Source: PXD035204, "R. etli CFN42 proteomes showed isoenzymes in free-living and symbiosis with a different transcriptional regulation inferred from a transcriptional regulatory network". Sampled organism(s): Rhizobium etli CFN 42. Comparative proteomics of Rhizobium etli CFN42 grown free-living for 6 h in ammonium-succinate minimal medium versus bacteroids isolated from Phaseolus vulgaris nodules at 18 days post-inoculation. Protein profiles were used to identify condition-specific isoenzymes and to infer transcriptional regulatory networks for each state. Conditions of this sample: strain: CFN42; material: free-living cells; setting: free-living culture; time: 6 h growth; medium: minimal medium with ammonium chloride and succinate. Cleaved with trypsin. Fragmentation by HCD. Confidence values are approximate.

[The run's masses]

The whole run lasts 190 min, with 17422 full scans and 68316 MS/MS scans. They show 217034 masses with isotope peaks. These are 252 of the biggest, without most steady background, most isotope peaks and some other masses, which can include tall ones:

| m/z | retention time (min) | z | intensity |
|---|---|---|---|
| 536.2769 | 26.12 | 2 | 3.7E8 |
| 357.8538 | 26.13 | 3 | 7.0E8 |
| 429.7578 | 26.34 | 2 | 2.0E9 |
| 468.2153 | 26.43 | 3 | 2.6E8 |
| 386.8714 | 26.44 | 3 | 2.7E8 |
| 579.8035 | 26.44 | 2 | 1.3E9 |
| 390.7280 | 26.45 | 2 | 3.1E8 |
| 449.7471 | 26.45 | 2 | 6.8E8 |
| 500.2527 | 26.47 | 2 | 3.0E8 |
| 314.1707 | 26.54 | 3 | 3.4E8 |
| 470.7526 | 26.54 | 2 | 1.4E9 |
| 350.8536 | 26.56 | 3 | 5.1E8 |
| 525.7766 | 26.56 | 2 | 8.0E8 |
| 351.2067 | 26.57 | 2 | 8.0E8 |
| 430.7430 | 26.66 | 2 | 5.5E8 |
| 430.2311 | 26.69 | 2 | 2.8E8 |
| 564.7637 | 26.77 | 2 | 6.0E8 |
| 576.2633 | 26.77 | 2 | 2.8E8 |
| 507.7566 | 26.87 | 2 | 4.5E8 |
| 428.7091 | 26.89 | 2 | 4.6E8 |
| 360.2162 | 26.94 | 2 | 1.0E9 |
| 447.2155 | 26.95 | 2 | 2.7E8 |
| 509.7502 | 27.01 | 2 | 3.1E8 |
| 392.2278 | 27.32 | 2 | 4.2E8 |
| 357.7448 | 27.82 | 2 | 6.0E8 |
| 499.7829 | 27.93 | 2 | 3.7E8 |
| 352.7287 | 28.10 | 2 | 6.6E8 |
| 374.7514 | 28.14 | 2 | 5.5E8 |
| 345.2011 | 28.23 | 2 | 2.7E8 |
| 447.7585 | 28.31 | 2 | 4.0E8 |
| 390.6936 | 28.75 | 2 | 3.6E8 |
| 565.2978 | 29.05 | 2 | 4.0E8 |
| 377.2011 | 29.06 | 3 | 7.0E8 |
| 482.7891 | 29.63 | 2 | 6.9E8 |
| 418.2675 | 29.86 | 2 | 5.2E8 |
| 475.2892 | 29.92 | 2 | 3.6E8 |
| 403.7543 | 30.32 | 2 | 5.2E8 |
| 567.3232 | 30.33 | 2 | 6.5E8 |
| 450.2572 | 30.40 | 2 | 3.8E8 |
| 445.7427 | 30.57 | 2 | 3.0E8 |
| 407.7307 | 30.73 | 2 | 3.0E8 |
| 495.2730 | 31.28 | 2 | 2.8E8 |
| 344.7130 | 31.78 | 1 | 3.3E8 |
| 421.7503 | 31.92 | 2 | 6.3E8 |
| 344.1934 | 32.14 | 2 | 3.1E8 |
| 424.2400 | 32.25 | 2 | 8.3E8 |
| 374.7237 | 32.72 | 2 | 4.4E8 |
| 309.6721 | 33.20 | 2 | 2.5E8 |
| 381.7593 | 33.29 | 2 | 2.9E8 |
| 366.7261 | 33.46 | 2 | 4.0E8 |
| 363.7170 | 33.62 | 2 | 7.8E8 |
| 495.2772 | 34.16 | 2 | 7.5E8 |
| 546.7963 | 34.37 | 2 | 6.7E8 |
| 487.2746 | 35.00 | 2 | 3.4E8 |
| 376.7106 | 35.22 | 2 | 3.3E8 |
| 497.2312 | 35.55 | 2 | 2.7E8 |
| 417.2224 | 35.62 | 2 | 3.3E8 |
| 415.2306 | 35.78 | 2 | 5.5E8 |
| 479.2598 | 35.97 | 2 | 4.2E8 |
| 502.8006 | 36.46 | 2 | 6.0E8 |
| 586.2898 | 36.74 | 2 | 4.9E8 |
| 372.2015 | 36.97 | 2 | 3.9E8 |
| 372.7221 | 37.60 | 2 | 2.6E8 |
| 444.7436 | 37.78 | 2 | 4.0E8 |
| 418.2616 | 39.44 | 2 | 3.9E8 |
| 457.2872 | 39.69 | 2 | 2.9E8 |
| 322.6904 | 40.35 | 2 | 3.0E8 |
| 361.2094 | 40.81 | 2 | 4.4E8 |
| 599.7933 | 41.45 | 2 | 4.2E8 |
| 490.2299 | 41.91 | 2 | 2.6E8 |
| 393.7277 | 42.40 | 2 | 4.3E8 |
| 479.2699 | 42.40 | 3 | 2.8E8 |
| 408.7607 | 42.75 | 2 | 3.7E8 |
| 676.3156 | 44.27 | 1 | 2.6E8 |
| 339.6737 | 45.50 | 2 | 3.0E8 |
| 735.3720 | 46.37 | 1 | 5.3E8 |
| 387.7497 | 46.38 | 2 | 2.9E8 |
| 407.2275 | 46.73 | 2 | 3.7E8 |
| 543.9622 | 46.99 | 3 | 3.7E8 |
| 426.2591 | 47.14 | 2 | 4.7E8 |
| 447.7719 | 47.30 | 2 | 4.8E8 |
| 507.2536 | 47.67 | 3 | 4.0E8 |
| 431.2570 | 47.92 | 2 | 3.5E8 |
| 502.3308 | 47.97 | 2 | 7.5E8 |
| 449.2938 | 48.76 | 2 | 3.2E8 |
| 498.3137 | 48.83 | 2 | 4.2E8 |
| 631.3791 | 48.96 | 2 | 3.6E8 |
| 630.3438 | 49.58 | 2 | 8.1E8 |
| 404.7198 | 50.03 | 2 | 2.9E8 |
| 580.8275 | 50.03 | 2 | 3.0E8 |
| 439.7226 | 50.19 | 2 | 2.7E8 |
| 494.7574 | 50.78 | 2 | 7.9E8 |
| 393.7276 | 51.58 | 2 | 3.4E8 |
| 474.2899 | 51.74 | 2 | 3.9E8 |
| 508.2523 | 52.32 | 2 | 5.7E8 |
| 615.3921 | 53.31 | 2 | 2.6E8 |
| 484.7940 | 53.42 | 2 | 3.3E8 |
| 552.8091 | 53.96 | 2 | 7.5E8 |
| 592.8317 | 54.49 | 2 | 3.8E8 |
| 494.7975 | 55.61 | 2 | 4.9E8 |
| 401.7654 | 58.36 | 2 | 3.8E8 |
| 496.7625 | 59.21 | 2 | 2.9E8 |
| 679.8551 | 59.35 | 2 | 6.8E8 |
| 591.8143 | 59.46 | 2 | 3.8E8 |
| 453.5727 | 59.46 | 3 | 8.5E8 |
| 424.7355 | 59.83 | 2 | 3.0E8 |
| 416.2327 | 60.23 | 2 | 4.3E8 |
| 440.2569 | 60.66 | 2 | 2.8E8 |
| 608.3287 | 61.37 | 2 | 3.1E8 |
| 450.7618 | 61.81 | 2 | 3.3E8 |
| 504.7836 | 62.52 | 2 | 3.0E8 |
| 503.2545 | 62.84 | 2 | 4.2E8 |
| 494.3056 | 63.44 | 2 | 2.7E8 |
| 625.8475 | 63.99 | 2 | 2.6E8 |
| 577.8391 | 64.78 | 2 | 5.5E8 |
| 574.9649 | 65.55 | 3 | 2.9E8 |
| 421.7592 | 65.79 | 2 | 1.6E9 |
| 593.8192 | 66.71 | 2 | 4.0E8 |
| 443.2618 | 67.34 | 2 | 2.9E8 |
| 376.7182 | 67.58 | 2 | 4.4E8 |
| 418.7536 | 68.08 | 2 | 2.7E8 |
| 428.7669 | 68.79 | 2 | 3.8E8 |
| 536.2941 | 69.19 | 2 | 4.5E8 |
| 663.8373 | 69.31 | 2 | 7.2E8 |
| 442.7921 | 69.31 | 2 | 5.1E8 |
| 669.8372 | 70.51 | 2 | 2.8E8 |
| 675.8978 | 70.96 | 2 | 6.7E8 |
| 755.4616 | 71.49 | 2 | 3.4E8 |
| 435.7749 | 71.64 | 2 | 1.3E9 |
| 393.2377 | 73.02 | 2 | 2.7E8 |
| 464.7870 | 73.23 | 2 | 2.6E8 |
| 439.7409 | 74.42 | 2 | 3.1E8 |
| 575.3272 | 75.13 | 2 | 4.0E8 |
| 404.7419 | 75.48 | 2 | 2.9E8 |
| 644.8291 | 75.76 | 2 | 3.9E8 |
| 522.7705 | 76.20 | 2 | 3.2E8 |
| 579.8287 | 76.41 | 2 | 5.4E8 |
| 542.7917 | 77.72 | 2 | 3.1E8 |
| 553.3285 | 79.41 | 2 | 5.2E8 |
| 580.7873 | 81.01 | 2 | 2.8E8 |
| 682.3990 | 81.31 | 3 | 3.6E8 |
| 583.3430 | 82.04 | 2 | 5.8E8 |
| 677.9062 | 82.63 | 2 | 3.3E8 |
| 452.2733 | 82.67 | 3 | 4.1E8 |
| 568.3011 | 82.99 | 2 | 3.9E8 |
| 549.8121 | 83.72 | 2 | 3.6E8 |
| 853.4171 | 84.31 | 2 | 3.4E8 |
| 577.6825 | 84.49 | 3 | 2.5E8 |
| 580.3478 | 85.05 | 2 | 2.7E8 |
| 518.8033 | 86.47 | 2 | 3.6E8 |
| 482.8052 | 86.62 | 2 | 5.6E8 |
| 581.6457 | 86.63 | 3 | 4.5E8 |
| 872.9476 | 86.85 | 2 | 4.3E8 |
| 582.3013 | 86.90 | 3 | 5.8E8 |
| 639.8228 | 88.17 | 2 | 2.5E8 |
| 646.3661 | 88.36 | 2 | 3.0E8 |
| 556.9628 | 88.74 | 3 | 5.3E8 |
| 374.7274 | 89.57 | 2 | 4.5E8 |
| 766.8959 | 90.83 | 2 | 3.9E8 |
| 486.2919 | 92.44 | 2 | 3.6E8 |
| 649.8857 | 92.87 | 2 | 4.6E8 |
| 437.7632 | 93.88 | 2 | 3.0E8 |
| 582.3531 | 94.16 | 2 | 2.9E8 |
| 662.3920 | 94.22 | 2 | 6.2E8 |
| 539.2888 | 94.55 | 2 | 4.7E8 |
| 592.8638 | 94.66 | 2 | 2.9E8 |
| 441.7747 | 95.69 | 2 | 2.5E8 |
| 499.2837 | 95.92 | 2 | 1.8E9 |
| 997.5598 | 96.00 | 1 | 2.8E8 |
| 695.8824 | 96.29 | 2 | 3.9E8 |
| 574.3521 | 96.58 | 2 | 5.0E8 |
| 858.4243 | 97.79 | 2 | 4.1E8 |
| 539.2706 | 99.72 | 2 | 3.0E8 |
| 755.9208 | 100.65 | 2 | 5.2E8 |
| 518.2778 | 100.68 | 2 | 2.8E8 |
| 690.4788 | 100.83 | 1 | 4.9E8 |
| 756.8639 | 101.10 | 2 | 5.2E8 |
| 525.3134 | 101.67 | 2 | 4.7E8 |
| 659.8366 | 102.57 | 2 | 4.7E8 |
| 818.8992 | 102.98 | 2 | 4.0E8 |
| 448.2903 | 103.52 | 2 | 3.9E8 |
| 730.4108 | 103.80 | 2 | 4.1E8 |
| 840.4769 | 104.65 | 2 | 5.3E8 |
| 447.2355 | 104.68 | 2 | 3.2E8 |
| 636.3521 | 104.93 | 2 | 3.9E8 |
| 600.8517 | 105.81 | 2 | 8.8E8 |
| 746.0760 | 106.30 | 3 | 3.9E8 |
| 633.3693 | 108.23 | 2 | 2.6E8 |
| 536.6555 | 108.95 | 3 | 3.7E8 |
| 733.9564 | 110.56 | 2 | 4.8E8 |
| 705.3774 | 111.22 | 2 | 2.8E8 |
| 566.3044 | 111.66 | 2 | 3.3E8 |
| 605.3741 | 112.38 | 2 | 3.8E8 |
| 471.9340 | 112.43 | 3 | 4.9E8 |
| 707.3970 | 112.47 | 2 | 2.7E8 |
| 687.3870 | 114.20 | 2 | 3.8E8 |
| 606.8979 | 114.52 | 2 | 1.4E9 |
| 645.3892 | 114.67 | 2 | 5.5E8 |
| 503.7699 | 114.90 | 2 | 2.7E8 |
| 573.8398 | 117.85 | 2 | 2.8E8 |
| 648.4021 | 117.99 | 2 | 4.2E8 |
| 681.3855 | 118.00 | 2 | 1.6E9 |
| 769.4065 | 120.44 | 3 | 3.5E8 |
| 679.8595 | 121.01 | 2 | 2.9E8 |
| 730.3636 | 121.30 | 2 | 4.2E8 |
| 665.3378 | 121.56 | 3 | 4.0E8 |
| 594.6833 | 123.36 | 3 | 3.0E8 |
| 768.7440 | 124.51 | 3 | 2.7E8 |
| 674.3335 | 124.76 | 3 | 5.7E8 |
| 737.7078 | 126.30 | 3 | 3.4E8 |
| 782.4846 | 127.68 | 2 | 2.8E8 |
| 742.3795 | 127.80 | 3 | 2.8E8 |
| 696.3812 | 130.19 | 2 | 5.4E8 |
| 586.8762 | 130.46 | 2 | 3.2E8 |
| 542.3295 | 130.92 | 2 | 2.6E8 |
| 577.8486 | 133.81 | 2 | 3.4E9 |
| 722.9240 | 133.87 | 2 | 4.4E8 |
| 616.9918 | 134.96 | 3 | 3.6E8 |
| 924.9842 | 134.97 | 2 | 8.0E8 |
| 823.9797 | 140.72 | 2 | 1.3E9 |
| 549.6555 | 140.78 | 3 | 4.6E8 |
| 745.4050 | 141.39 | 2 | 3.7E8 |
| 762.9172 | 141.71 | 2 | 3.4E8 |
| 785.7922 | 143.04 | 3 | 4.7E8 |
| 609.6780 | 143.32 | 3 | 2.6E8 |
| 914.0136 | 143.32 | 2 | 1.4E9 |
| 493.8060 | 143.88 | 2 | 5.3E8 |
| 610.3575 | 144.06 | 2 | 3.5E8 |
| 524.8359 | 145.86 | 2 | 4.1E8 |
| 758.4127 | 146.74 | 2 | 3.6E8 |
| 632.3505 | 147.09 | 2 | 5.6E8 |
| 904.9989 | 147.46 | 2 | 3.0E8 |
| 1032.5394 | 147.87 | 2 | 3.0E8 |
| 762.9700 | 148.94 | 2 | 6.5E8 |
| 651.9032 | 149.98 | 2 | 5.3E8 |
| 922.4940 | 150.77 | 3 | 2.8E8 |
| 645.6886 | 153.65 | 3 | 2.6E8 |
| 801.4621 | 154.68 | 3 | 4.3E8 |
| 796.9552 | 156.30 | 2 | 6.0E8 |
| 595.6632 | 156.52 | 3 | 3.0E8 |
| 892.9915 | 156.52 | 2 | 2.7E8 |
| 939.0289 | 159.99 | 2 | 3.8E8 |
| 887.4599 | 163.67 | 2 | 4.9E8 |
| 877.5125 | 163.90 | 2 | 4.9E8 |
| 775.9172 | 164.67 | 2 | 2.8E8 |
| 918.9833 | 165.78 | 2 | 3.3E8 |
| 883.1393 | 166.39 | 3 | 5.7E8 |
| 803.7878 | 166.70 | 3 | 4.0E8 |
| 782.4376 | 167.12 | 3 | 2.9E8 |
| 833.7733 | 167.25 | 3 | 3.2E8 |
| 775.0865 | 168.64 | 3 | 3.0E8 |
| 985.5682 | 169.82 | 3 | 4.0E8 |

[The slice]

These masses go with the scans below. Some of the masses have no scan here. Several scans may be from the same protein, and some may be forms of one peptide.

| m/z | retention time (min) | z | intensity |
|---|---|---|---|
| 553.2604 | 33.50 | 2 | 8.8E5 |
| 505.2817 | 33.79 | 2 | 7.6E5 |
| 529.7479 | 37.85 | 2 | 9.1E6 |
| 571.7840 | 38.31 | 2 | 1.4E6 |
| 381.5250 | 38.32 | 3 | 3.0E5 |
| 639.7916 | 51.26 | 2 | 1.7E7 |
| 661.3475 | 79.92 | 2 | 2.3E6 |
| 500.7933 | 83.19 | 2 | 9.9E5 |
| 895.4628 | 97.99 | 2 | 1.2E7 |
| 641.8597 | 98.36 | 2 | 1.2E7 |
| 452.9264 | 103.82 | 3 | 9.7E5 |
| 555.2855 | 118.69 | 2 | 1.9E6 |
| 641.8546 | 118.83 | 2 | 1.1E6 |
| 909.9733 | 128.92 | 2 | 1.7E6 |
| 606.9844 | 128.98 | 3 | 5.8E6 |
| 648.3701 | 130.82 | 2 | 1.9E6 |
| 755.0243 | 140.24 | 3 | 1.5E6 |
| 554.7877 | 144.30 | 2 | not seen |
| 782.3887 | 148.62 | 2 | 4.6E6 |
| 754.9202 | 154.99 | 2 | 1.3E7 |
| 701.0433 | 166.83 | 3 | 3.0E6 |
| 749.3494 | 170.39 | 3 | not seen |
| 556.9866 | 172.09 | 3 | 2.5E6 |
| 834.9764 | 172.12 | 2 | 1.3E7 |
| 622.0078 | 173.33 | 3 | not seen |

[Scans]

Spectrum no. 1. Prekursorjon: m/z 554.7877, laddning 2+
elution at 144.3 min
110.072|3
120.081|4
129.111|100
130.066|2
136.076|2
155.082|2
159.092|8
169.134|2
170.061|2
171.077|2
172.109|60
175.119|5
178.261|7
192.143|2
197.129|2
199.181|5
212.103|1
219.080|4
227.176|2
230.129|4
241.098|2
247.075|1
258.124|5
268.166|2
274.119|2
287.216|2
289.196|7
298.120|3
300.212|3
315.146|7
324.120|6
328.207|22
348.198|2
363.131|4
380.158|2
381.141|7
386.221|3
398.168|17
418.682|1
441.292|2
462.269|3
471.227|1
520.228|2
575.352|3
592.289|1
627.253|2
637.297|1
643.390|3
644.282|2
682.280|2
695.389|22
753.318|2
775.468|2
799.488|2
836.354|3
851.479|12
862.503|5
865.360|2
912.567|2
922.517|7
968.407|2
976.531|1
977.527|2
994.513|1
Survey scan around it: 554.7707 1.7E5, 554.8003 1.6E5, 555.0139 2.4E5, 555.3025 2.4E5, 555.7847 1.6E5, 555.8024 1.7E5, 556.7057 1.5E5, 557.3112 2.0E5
Peak identities:
y1 +R	175.119
y4 +SSI	462.269
y5 +I	575.352
y7 +SL	775.468
y8 +S	862.503
b2 +DM	247.075
a2	219.080
Likeliest peptide: DMSSLISSIR (moderate, 70%); or other (very weak, 30%)
From: Adenylate/guanylate cyclase protein (NXC12_CH03746, A0AAN1ELF7), if the peptide is right
Likely interfering peptide: WAGVPFYLR [z=2] - b2 258.124, b3 315.146, y5 695.389, y7 851.479, y8 922.517

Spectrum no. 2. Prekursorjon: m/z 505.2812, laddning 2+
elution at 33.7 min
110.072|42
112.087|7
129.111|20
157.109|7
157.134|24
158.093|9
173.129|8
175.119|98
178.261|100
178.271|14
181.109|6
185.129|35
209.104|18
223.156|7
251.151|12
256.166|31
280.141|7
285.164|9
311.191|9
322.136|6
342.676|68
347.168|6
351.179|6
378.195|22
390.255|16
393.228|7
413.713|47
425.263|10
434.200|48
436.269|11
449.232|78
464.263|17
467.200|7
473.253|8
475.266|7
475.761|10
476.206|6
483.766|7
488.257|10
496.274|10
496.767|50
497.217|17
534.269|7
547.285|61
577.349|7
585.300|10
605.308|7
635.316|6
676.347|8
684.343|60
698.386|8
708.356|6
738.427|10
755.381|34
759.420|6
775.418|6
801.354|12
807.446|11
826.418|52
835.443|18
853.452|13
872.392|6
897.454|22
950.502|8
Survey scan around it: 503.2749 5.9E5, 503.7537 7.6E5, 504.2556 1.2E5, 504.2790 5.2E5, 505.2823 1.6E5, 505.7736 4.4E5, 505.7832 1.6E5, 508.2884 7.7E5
Peak identities:
y1 +R	175.119
y3 +LH	425.263
y6 +LAE	738.427
y7 +D	853.452
b5	585.300
b6 +L	698.386
b7 +H	835.443
y1-H2O	157.109
y1-NH3	158.093
a7	807.446
precursor-H2O 2+	496.274
precursor-NH3 2+	496.767
H immonium	110.072
R-NH3 immonium	112.087
Likeliest peptide: RDLAELHR (very strong, 98%)
From: Isoprenyl transferase (uppS, Q2K8Y3)
Likely interfering peptide: IAAAHLSGDR [z=2] - b2 185.129, b3 256.166, y3 347.168, y4 434.200, b5 464.263, y5 547.285, b6 577.349, y6 684.343, y7 755.381, y8 826.418, y9 897.454

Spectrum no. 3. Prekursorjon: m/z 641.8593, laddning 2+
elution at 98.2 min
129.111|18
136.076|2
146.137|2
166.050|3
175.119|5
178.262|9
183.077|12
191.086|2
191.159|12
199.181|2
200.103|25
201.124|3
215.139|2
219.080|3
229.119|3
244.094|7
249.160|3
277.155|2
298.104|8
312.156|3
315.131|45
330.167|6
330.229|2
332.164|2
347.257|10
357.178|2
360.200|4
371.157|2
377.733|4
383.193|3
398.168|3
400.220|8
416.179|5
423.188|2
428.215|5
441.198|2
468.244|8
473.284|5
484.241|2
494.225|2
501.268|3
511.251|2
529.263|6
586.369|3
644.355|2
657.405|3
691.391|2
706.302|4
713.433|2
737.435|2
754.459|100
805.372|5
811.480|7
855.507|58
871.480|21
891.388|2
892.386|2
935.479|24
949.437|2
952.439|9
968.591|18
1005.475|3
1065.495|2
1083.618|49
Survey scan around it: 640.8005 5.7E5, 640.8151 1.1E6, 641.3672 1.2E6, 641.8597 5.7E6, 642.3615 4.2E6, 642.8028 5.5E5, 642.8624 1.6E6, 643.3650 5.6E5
Peak identities:
y1 +R	175.119
y3 +NA	360.200
y4 +I	473.284
y5 +L	586.369
y6 +A	657.405
y7 +P	754.459
y7 2+	377.733
y8 +T	855.507
y9 +I	968.591
y10 +D	1083.618
b2 +AQ	200.103
b3 +D	315.131
b4 +I	428.215
b5 +T	529.263
y7-NH3	737.435
b2-NH3	183.077
b3-NH3	298.104
b5-H2O	511.251
a4	400.220
a5	501.268
DI-CO internal	201.124
IT internal	215.139
DI internal	229.119
QD internal	244.094
DIT-H2O internal	312.156
DIT internal	330.167
QDI internal	357.178
Likeliest peptide: AQDITPALINAR (very strong, 99%)
From: Isoprenyl transferase (uppS, Q2K8Y3)
Likely interfering peptide: SMIFVTEDGER [z=2] - b2 219.080, b3 332.164, y6 706.302, y7 805.372, y8 952.439

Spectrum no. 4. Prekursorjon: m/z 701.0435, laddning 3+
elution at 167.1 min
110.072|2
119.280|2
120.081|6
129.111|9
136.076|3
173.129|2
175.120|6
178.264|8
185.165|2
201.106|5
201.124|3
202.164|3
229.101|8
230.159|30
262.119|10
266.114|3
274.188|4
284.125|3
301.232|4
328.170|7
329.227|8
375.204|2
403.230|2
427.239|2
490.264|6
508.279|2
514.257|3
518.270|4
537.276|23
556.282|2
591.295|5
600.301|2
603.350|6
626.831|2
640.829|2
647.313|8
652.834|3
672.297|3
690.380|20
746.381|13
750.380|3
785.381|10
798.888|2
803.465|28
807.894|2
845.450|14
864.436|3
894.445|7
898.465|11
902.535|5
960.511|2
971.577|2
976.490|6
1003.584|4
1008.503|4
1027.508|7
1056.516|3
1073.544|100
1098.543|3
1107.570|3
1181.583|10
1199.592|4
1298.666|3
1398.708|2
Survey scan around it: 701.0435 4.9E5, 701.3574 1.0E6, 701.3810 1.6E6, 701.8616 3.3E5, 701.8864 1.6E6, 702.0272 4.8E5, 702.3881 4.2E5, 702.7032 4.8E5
Peak identities:
y1 +R	175.120
y2 +V	274.188
y3 +E	403.230
y4 +S	490.264
y5 +I	603.350
y6 +S	690.380
y7 +I	803.465
y8 +V	902.535
y9 +T	1003.584
b6	672.297
b7 +I	785.381
b8 +I	898.465
b9 +E	1027.508
b9 2+	514.257
b10 +A	1098.543
b11 +T	1199.592
b11 2+	600.301
b12 +V	1298.666
b11-H2O	1181.583
b11-H2O 2+	591.295
b12-H2O 2+	640.829
Likeliest peptide: GEVRDDIIEATVISISEVR (very strong, 99%)
From: Ribosome-binding factor A (rbfA, Q2KDZ6)

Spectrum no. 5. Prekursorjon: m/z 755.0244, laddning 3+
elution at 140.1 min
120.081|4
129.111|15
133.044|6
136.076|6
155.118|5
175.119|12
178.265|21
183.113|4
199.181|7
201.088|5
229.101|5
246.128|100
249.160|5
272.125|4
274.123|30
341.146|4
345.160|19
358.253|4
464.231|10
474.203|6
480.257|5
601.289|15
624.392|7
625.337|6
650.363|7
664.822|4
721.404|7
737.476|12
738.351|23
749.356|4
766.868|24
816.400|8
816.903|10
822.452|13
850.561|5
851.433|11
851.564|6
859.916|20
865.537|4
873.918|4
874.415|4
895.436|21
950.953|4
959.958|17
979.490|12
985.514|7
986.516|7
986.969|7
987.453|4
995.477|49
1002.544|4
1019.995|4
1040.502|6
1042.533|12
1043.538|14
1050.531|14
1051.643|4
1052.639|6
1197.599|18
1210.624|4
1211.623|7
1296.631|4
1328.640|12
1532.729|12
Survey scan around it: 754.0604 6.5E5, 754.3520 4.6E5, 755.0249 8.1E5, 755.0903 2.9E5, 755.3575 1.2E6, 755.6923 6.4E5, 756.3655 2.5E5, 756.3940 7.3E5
Peak identities:
y1 +R	175.119
y4 +SAM	464.231
y5 +H	601.289
y6 +H	738.351
y7 +L	851.433
y8 +Q	979.490
y9 +A	1050.531
y10 +F	1197.599
y11 +M	1328.640
y11 2+	664.822
y13 +GF	1532.729
y13 2+	766.868
y14 2+ +V	816.400
y15 2+ +S	859.916
y16 2+ +A	895.436
y17 2+ +E	959.958
y18 2+ +A	995.477
b2 +C[Carbamidomethyl]I	274.123
b3 +A	345.160
b4 +E	474.203
y17-H2O 2+	950.953
y18-NH3 2+	986.969
a1	133.044
a2	246.128
precursor-NH3 3+	749.356
AE internal	201.088
AEA internal	272.125
F immonium	120.081
y14 2+ isotope	816.903
Likeliest peptide: C[Carbamidomethyl]IAEASVGFMFAQLHHSAMR (very strong, 99%)
From: Anthranilate phosphoribosyltransferase (trpD, Q2K880)

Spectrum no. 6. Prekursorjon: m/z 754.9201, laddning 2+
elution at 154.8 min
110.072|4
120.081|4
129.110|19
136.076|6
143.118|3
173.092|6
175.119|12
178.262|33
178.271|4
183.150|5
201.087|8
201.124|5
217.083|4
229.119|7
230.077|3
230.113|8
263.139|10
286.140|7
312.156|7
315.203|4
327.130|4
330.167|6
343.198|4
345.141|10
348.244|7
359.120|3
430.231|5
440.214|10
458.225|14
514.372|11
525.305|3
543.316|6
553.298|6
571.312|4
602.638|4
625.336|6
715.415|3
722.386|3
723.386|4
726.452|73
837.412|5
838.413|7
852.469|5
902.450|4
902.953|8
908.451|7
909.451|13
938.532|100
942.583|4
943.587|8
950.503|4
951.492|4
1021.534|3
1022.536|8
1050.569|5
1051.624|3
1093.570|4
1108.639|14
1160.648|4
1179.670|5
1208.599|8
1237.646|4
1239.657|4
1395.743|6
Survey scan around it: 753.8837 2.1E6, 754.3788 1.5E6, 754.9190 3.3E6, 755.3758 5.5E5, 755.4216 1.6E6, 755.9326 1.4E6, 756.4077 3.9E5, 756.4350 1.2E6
Peak identities:
y1 +R	175.119
y4 +LII	514.372
y6 +PD	726.452
y8 +PD	938.532
y9 +I	1051.624
y10 +G	1108.639
y11 +A	1179.670
y13 +DT	1395.743
b2 +LD	229.119
b3 +T	330.167
b5 +AG	458.225
b6 +I	571.312
b3-H2O	312.156
b5-H2O	440.214
b6-H2O	553.298
a2	201.124
a5	430.231
a6	543.316
TA internal	173.092
DT internal	217.083
TAG internal	230.113
TAGI internal	343.198
DTAG internal	345.141
Likeliest peptide: LDTAGIPDPDLIIR (very strong, 99%)
From: Isoprenyl transferase (uppS, Q2K8Y3)

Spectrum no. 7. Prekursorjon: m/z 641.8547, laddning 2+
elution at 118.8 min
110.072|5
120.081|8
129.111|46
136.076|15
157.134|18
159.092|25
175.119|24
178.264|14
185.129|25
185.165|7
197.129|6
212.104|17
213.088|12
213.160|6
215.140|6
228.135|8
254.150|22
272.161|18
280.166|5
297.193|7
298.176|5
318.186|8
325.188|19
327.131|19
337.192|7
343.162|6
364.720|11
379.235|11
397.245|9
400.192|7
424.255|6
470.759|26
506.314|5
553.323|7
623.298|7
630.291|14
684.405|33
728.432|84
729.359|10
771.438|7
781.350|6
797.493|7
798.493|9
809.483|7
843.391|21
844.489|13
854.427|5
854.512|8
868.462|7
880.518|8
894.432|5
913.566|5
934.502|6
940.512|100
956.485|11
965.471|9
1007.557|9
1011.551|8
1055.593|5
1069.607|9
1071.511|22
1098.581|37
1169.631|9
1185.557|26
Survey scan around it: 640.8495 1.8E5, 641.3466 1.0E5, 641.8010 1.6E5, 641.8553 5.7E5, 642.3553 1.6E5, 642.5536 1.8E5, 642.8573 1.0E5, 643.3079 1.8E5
Peak identities:
y1 +R	175.119
y6	728.432
y6 2+	364.720
y8 +PD	940.512
y8 2+	470.759
y9 +A	1011.551
y10 +S	1098.581
b2 +IA	185.129
b3 +S	272.161
b3-H2O	254.150
b4-H2O	325.188
a2	157.134
TL-H2O internal	197.129
PD internal	213.088
TL internal	215.140
Likeliest peptide: IASAPDPETLLR (very strong, 99%)
From: Phosphoglycerate dehydrogenase protein (RHE_PF00379, Q2JYR7)

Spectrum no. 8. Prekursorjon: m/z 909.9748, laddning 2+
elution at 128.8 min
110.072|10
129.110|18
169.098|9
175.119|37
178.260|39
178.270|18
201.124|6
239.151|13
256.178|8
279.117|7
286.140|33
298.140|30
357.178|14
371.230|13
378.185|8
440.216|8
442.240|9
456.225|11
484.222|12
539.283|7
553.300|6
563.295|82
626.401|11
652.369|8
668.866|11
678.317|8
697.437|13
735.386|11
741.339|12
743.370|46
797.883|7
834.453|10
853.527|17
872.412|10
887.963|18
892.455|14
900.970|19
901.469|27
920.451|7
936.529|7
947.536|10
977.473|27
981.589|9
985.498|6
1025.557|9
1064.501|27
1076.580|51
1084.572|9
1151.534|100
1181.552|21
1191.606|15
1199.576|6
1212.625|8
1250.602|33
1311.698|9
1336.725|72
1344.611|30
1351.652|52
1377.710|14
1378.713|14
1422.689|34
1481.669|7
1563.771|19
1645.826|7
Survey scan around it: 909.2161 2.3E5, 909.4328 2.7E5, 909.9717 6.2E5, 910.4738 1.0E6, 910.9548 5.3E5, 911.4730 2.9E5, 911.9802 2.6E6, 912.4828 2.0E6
Peak identities:
y1 +R	175.119
y7	735.386
y8 +V	834.453
y9 +I	947.536
y10 +E	1076.580
y11 +D	1191.606
y13 +SV	1377.710
y15 +GE	1563.771
b2 +VR	256.178
b4 +GE	442.240
b7 +SVD	743.370
b8 +E	872.412
b9 +I	985.498
b10 +V	1084.572
b12 +GA	1212.625
b13 +V	1311.698
b2-NH3	239.151
precursor-H2O 2+	900.970
precursor-NH3 2+	901.469
y13 isotope	1378.713
Likeliest peptide: VRGESVDEIVGAVTTMR (very strong, 99%)
From: Anthranilate phosphoribosyltransferase (trpD, Q2K880)

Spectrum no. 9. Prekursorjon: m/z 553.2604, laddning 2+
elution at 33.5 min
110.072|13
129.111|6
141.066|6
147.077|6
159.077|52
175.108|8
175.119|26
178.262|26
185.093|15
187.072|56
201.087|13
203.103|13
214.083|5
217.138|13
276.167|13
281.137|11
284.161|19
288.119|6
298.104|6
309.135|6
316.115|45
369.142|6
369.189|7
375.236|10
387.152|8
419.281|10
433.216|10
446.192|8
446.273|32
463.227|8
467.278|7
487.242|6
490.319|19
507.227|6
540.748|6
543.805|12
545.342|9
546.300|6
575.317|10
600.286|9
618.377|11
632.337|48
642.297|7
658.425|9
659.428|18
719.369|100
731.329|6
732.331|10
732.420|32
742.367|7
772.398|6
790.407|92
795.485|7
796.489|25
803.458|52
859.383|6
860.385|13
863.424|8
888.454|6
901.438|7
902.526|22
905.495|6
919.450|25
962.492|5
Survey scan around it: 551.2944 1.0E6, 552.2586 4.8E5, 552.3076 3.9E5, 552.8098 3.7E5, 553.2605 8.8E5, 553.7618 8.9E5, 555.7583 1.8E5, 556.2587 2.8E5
Peak identities:
y1 +R	175.119
y2 +T	276.167
y3 +V	375.236
y4 +A	446.273
y5 +E	575.317
y6 +G	632.337
y7 +S	719.369
y8 +A	790.407
y9 +E	919.450
b2 +DA	187.072
b3 +E	316.115
b4 +A	387.152
y8-H2O	772.398
y9-H2O	901.438
b3-H2O	298.104
b4-H2O	369.142
a2	159.077
a3	288.119
AE internal	201.087
Likeliest peptide: DAEASGEAVTR (very strong, 99%)
From: Methyl-accepting chemotaxis protein (RHE_CH03520, Q2K4G0)
Likely interfering peptide: MLQMHSNSR [z=2] - y4 463.227, y5 600.286, y6 731.329, y7 859.383

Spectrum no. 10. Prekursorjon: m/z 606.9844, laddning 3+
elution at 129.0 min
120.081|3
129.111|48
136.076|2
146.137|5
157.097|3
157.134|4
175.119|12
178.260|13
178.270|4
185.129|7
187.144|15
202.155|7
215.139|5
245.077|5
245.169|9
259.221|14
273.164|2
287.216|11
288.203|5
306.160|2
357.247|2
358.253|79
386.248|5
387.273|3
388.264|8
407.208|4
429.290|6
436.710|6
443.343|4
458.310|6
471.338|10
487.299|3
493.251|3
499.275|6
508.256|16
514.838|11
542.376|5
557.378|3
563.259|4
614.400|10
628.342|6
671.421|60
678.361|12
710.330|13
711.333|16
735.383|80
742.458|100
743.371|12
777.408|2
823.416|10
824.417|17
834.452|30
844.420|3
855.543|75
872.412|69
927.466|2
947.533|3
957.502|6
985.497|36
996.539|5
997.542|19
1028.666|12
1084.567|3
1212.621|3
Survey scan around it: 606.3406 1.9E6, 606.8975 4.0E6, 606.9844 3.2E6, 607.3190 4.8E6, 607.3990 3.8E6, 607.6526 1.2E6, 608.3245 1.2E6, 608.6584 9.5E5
Same neutral mass as scan 8, at another charge and at about the same time. Recurring here: scan 8's b8, b9, b10, b12, y1, y7, y8 and y9.
Peak identities:
y1 +R	175.119
y2 +M	306.160
y3 +T	407.208
y4 +T	508.256
y6 +AV	678.361
y7 +G	735.383
y8 +V	834.452
y9 +I	947.533
b6	628.342
b7 +D	743.371
b8 +E	872.412
b8 2+	436.710
b9 +I	985.497
b9 2+	493.251
b10 +V	1084.567
b12 +GA	1212.621
a8	844.420
a9	957.502
Likeliest peptide: VRGESVDEIVGAVTTMR (very strong, 99%)
From: Anthranilate phosphoribosyltransferase (trpD, Q2K880)

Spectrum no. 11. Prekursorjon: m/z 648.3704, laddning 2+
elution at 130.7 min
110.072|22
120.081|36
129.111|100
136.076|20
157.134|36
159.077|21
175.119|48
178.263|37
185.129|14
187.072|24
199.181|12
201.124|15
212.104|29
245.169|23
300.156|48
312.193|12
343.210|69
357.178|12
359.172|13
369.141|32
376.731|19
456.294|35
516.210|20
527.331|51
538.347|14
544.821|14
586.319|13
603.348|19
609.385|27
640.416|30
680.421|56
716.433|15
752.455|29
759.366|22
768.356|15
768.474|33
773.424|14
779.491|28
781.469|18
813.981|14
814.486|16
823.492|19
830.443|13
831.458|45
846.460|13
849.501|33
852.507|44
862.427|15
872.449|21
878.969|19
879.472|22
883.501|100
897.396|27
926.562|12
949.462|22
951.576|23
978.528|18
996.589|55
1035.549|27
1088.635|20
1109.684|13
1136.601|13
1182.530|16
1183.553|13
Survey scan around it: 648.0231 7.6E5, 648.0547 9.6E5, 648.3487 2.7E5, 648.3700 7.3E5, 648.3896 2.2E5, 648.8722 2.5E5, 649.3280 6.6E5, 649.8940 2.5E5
Peak identities:
y1 +R	175.119
y3 +PA	343.210
y4 +L	456.294
y5 +A	527.331
y6 +L	640.416
y7 +Q	768.474
y8 +D	883.501
y9 +I	996.589
b2 +GE	187.072
b3 +I	300.156
a2	159.077
IDQ internal	357.178
Likeliest peptide: GEIIDQLALPAR (very strong, 99%)
From: Hypothetical conserved protein (RHE_CH00301, Q2KDG3)
Likely interfering peptide: SATGFDIDIVTR [z=2] - y5 603.348, y6 716.433, y7 831.458, y8 978.528, y9 1035.549, y10 1136.601

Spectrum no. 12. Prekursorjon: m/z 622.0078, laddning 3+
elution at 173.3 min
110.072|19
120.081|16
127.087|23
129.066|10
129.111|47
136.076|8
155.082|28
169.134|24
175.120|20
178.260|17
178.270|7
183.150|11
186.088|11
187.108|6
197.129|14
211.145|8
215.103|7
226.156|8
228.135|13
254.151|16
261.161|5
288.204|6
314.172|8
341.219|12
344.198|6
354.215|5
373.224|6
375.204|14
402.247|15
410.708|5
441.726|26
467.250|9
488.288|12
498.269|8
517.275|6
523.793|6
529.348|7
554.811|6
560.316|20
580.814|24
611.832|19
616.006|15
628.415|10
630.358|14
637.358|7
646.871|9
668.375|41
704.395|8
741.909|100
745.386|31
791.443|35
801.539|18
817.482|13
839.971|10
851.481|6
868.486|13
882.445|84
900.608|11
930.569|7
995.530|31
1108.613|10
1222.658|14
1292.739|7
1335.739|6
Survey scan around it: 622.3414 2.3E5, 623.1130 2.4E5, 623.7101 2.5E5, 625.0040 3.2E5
Peak identities:
y1 +R	175.120
y2 +L	288.204
y3 +N	402.247
y4 +D	517.275
y5 +I	630.358
y6 +D	745.386
y7 +H	882.445
y7 2+	441.726
y8 +I	995.530
y8 2+	498.269
y9 +L	1108.613
y9 2+	554.811
y10 +N	1222.658
y10 2+	611.832
y11 +L	1335.739
y11 2+	668.375
y12 2+ +F	741.909
y13 2+ +V	791.443
y14 2+ +P	839.971
y15 2+ +G	868.486
b2 +GA	129.066
b3 +G	186.088
b11 2+	560.316
b9-H2O	851.481
precursor-H2O 3+	616.006
GP-CO internal	127.087
GP internal	155.082
PV-CO internal	169.134
PV internal	197.129
LN internal	228.135
GPV internal	254.151
FL internal	261.161
LNL internal	341.219
PVF internal	344.198
FLN internal	375.204
FLNL internal	488.288
H immonium	110.072
F immonium	120.081
Likeliest peptide: GAGPVFLNLIHDIDNLR (very strong, 99%)
From: Probable oxidoreductase protein (RHE_CH02288, Q2K7W8)

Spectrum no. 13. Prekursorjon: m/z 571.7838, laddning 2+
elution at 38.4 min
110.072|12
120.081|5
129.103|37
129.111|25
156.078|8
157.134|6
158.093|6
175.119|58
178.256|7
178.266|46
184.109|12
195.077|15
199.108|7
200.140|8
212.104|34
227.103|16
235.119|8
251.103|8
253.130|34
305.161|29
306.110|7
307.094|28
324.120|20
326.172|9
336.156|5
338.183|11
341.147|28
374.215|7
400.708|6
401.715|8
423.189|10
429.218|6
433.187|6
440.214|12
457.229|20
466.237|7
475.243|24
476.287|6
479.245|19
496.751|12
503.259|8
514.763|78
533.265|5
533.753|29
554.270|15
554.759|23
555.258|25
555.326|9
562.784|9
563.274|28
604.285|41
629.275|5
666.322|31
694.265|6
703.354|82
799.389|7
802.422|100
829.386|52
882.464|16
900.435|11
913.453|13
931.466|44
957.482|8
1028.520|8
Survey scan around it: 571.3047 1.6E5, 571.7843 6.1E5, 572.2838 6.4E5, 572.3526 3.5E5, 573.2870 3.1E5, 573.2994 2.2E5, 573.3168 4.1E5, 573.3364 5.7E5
Peak identities:
y1 +R	175.119
y2 +Y	338.183
y3 +H	475.243
y4 +E	604.285
y5 +V	703.354
y6 +V	802.422
y6 2+	401.715
y7 +E	931.466
y7 2+	466.237
y8 +P	1028.520
y8 2+	514.763
b2 +NP	212.104
b3 +E	341.147
b4 +V	440.214
y1-NH3	158.093
y7-H2O	913.453
y7-H2O 2+	457.229
b2-NH3	195.077
b3-NH3	324.120
b4-NH3	423.189
a2	184.109
precursor-H2O 2+	562.784
precursor-NH3 2+	563.274
PE-CO internal	199.108
PE internal	227.103
PEV internal	326.172
H immonium	110.072
Likeliest peptide: NPEVVEHYR (very strong, 99%)
From: Phosphoglycerate dehydrogenase protein (RHE_PF00379, Q2JYR7)

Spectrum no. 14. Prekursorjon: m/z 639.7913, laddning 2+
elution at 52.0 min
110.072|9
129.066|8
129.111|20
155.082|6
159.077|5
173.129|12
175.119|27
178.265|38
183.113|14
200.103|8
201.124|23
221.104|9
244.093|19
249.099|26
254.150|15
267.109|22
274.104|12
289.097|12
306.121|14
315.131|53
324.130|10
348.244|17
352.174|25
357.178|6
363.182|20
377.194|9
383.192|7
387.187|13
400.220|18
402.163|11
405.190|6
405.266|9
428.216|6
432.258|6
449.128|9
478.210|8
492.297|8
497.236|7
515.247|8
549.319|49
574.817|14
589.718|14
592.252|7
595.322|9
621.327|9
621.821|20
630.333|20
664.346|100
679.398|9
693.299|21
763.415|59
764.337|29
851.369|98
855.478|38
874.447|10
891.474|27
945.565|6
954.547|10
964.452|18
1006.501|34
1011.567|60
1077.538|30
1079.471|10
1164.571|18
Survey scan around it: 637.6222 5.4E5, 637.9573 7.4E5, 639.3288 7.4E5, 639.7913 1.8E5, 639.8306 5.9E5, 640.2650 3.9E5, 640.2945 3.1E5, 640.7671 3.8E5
Peak identities: nothing assigned
Likeliest peptide: no peptide assigned

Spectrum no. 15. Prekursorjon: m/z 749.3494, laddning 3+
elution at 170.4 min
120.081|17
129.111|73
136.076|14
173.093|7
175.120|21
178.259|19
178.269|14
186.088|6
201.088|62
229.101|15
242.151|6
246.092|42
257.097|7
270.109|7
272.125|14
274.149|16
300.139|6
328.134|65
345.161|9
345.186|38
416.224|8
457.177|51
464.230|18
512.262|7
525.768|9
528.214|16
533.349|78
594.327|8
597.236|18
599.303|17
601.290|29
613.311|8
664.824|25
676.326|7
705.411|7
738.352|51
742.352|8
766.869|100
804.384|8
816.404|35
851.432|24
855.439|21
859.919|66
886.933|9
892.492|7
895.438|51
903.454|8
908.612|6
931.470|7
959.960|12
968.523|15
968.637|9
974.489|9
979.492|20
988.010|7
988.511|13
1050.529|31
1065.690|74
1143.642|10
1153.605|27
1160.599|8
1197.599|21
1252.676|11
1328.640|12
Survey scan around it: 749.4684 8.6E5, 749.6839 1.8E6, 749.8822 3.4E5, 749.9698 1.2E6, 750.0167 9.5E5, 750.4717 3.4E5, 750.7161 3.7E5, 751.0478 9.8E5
Compared with scan 5, this peptide measures about 17.03 Da lighter. Shared peaks include scan 5's y10, y11, y11 2+, y13 2+, y14 2+, y15 2+, y16 2+ and y17 2+. Shifted by that mass: that scan's b2 to 257.097, b3 to 328.134, b4 to 457.177.
Peak identities:
y1 +R	175.120
y4 +SAM	464.230
y5 +H	601.290
y6 +H	738.352
y7 +L	851.432
y8 +Q	979.492
y9 +A	1050.529
y9 2+	525.768
y10 +F	1197.599
y10 2+	599.303
y11 +M	1328.640
y11 2+	664.824
y13 2+ +GF	766.869
y14 2+ +V	816.404
y15 2+ +S	859.919
y16 2+ +A	895.438
y17 2+ +E	959.960
b2 +C[Pyro-carbamidomethyl]I	257.097
b3 +A	328.134
b4 +E	457.177
b5 +A	528.214
y16-NH3 2+	886.933
b6-H2O	597.236
a2	229.101
a3	300.139
AE-CO internal	173.093
AE internal	201.088
QL internal	242.151
AEA internal	272.125
F immonium	120.081
Likeliest peptide: C[Pyro-carbamidomethyl]IAEASVGFMFAQLHHSAMR (moderate, 75%); or other (very weak, 25%)
From: Anthranilate phosphoribosyltransferase (trpD, Q2K880), if the peptide is right

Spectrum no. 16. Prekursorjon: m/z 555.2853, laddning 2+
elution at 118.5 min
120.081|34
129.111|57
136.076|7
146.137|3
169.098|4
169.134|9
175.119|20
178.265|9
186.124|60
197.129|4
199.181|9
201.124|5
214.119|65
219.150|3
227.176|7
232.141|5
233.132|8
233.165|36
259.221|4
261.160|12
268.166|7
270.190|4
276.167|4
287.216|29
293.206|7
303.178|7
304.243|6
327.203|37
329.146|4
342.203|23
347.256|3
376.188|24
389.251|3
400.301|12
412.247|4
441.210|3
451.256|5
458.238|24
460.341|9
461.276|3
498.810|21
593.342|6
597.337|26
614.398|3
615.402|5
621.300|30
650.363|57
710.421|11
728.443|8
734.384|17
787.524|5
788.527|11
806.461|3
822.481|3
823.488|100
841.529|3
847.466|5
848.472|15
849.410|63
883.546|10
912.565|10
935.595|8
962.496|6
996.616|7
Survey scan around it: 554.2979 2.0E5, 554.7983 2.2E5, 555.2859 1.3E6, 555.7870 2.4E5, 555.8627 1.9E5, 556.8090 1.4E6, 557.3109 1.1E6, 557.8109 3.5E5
Peak identities:
y1 +R	175.119
y4 +PAD	458.238
y5 +Y	621.300
y6 +I	734.384
y7 +D	849.410
y8 +L	962.496
b2 +FL	261.160
b3 +D	376.188
y4-NH3	441.210
a2	233.165
LDI internal	342.203
F immonium	120.081
Y immonium	136.076
Likeliest peptide: FLDIYPADR (very strong, 99%)
From: TPR repeat-containing protein RHE_CH03534.1 (RHE_CH03534.1, Q2K4E6)

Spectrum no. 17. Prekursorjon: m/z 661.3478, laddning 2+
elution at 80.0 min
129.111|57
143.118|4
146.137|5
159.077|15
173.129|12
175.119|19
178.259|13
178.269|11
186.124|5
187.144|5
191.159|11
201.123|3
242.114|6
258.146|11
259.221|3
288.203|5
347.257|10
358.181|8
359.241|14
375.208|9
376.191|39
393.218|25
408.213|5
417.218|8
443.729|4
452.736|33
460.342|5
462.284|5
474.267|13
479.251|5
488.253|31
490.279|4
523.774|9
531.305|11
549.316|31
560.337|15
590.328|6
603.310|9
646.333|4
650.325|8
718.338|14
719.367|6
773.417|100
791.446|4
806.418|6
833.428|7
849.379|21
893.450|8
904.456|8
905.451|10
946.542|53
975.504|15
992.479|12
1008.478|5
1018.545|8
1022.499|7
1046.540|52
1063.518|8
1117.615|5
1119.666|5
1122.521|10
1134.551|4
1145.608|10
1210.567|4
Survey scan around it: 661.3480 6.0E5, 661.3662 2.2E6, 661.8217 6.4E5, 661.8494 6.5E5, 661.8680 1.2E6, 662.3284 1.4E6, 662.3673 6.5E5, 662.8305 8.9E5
Peak identities:
b5	531.305
b8 +SSQ	833.428
b8 2+	417.218
b9 2+ +A	452.736
b10 +A	975.504
b10 2+	488.253
b11 +A	1046.540
b11 2+	523.774
b12 +V	1145.608
y2-H2O	159.077
y3-H2O	258.146
b8-H2O 2+	408.213
b9-H2O 2+	443.729
b10-H2O 2+	479.251
a11	1018.545
a12	1117.615
Likeliest peptide: RFGGLSSQAAAVGT (strong, 90%)
From: Isoprenyl transferase (uppS, Q2K8Y3)

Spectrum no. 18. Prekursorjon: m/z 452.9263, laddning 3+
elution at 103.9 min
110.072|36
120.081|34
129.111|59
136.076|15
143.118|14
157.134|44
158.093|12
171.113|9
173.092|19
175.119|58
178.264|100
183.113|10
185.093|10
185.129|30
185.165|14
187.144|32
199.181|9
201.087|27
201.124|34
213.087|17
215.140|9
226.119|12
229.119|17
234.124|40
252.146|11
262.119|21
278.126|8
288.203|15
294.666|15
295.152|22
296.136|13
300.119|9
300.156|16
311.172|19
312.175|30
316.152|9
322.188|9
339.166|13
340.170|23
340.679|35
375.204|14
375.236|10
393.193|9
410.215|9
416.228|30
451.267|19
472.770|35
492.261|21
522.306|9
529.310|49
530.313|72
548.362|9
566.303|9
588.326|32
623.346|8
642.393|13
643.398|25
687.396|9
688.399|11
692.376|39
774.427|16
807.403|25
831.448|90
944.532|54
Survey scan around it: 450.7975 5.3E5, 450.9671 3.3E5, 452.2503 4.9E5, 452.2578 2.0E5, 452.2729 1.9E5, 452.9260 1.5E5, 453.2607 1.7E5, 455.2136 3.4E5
Peak identities:
y1 +R	175.119
y2 +L	288.203
y3 +Y	451.267
y4 +H	588.326
y4 2+	294.666
y5 +V	687.396
y6 +S	774.427
y7 +G	831.448
y7 2+	416.228
y8 +L	944.532
y8 2+	472.770
y9 2+ +V	522.306
b2 +LA	185.129
y1-NH3	158.093
a2	157.134
AEV internal	300.156
H immonium	110.072
Y immonium	136.076
Likeliest peptide: LAEVLGSVHYLR (very strong, 99%)
From: Hypothetical conserved protein (RHE_CH01406, Q2KAC7)

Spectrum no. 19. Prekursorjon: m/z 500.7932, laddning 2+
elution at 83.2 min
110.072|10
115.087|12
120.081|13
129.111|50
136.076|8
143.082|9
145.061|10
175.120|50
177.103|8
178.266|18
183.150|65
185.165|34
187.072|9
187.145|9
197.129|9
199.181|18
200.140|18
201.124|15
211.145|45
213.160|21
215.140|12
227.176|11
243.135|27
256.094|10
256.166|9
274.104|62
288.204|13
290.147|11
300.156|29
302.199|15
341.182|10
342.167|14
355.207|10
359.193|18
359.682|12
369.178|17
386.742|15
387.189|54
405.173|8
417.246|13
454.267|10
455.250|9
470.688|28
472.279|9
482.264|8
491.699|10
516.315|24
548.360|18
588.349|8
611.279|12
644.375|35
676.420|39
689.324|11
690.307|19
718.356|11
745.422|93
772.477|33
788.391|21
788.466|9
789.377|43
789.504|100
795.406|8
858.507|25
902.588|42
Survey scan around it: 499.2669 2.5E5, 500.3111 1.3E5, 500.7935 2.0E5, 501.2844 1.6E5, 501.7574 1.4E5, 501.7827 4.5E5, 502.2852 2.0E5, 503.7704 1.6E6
Peak identities:
y1 +R	175.120
y3 +LQ[Deamidated]	417.246
y4 +V	516.315
y5 +Q	644.375
y6 +T	745.422
y7 +I	858.507
b2 +AA	143.082
b3 +I	256.166
a2	115.087
Likeliest peptide: AAITQVLQ[Deamidated]R (very strong, 98%)
From: Ribosome-binding factor A (rbfA, Q2KDZ6)

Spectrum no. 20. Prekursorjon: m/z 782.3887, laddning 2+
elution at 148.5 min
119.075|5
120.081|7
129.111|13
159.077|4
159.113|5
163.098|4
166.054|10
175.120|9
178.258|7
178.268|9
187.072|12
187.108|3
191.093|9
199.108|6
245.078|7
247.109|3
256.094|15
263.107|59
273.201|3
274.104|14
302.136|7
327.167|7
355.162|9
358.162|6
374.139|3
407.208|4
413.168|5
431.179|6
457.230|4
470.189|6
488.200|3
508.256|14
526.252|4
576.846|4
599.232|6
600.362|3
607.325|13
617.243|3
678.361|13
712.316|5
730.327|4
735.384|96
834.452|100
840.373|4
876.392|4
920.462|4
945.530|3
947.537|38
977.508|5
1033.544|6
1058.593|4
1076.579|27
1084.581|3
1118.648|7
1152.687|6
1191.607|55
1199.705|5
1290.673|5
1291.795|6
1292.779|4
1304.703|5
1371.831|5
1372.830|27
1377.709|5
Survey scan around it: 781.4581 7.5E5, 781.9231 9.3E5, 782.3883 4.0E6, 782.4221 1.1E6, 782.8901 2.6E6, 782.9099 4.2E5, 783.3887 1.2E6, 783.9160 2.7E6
Against scan 10, the neutral mass is about 255.17 Da lighter. Shared peaks include that scan's y1, y3, y4, y6, y7, y8 and y9. Shifted by that mass: scan 10's b7 to 488.200 (b5 here), b8 to 617.243 (b6 here), b9 to 730.327 (b7 here).
Peak identities:
y1 +R	175.120
y3 +TM	407.208
y4 +T	508.256
y5 +V	607.325
y6 +A	678.361
y7 +G	735.384
y8 +V	834.452
y9 +I	947.537
y10 +E	1076.579
y11 +D	1191.607
y12 +V	1290.673
y13 +S	1377.709
b2 +GE	187.072
b3 +S	274.104
b5 +VD	488.200
b6 +E	617.243
b7 +I	730.327
b3-H2O	256.094
b4-H2O	355.162
b5-H2O	470.189
b6-H2O	599.232
b7-H2O	712.316
a2	159.077
SV-CO internal	159.113
SV internal	187.108
DE internal	245.078
SVD internal	302.136
DEI internal	358.162
ESVD internal	431.179
VDEI internal	457.230
Likeliest peptide: GESVDEIVGAVTTMR (very strong, 99%)
From: Anthranilate phosphoribosyltransferase (trpD, Q2K880)

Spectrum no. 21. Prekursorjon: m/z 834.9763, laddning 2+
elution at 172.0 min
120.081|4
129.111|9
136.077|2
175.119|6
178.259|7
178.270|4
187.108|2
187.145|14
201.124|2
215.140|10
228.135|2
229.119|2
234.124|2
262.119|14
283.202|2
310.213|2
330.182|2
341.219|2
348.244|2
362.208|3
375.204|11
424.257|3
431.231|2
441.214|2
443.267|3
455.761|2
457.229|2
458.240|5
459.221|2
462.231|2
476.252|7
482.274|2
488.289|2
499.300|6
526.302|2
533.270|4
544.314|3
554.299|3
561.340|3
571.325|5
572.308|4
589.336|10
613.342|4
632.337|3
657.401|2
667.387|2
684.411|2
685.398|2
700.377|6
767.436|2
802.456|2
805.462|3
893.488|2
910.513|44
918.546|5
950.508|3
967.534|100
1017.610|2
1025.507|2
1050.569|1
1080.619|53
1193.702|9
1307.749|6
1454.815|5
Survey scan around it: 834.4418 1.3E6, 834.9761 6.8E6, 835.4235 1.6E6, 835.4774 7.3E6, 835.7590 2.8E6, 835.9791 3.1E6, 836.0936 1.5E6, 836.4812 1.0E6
Peak identities:
y1 +R	175.119
y5	499.300
y6 +N	613.342
y7 +S	700.377
y9 +PL	910.513
y9 2+	455.761
y10 +G	967.534
y11 +L	1080.619
y12 +L	1193.702
y13 +N	1307.749
y14 +F	1454.815
b2 +TI	215.140
b3 +F	362.208
b4 +N	476.252
b5 +L	589.336
y5-NH3	482.274
y9-NH3	893.488
y10-NH3	950.508
b4-H2O	458.240
b4-NH3	459.221
b5-H2O	571.325
b5-NH3	572.308
b6-H2O	684.411
b6-NH3	685.398
a2	187.145
a5	561.340
LS internal	201.124
NL internal	228.135
FN-CO internal	234.124
FN internal	262.119
NLL internal	341.219
IFN internal	375.204
IFNL internal	488.289
F immonium	120.081
Likeliest peptide: TIFNLLGPLSNPAGVR (very strong, 99%)
From: Anthranilate phosphoribosyltransferase (trpD, Q2K880)

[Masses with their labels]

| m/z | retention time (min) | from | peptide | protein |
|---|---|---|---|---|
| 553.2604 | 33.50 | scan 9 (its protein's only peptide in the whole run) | DAEASGEAVTR | Methyl-accepting chemotaxis protein (Q2K4G0) (rests on one peptide) |
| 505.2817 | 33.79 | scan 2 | RDLAELHR | uppS |
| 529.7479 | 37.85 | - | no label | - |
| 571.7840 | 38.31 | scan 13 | NPEVVEHYR | Phosphoglycerate dehydrogenase protein (Q2JYR7) |
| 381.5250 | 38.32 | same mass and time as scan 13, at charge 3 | NPEVVEHYR | Phosphoglycerate dehydrogenase protein (Q2JYR7) |
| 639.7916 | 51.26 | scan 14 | no label | - |
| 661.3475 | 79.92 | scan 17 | RFGGLSSQAAAVGT | uppS |
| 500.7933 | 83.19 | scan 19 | AAITQVLQ[Deamidated]R | rbfA |
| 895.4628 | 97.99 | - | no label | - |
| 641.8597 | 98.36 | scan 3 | AQDITPALINAR | uppS |
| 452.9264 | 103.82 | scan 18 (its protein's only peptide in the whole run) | LAEVLGSVHYLR | Hypothetical conserved protein (Q2KAC7) (rests on one peptide) |
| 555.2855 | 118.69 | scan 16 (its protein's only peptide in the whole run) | FLDIYPADR | RHE_CH03534.1 (rests on one peptide) |
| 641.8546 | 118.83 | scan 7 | IASAPDPETLLR | Phosphoglycerate dehydrogenase protein (Q2JYR7) |
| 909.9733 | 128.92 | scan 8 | VRGESVDEIVGAVTTMR | trpD |
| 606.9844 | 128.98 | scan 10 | VRGESVDEIVGAVTTMR | trpD |
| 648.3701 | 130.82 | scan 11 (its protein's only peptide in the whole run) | GEIIDQLALPAR | Hypothetical conserved protein (Q2KDG3) (rests on one peptide) |
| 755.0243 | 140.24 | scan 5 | C[Carbamidomethyl]IAEASVGFMFAQLHHSAMR | trpD |
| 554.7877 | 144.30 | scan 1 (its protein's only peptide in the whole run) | DMSSLISSIR (uncertain) | Adenylate/guanylate cyclase protein (A0AAN1ELF7), if the peptide is right (rests on one peptide) |
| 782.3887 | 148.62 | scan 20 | GESVDEIVGAVTTMR | trpD |
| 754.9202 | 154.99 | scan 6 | LDTAGIPDPDLIIR | uppS |
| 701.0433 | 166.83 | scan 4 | GEVRDDIIEATVISISEVR | rbfA |
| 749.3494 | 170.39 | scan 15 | C[Pyro-carbamidomethyl]IAEASVGFMFAQLHHSAMR (uncertain) | trpD, if the peptide is right |
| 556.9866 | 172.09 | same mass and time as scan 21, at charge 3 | TIFNLLGPLSNPAGVR | trpD |
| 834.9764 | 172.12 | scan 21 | TIFNLLGPLSNPAGVR | trpD |
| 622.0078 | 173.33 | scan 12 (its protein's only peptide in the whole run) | GAGPVFLNLIHDIDNLR | Probable oxidoreductase protein (Q2K7W8) (rests on one peptide) |

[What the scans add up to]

- Scans 2, 3, 6 and 17: 4 peptides of Isoprenyl transferase (uppS, Q2K8Y3). These scans cover residues 55-62, 129-154 and 202-215 of its 215 residues.
- Scans 4 and 19: 2 peptides of Ribosome-binding factor A (rbfA, Q2KDZ6). These scans cover residues 22-49 of its 136 residues.
- Scans 5, 8, 10, 20 and 21: 4 peptides of Anthranilate phosphoribosyltransferase (trpD, Q2K880). These scans cover residues 48-64, 142-161 and 174-189 of its 338 residues. Scan 15 may belong here too.
- Scans 7 and 13: 2 peptides of Phosphoglycerate dehydrogenase protein (RHE_PF00379, Q2JYR7). These scans cover residues 26-37 and 311-319 of its 324 residues.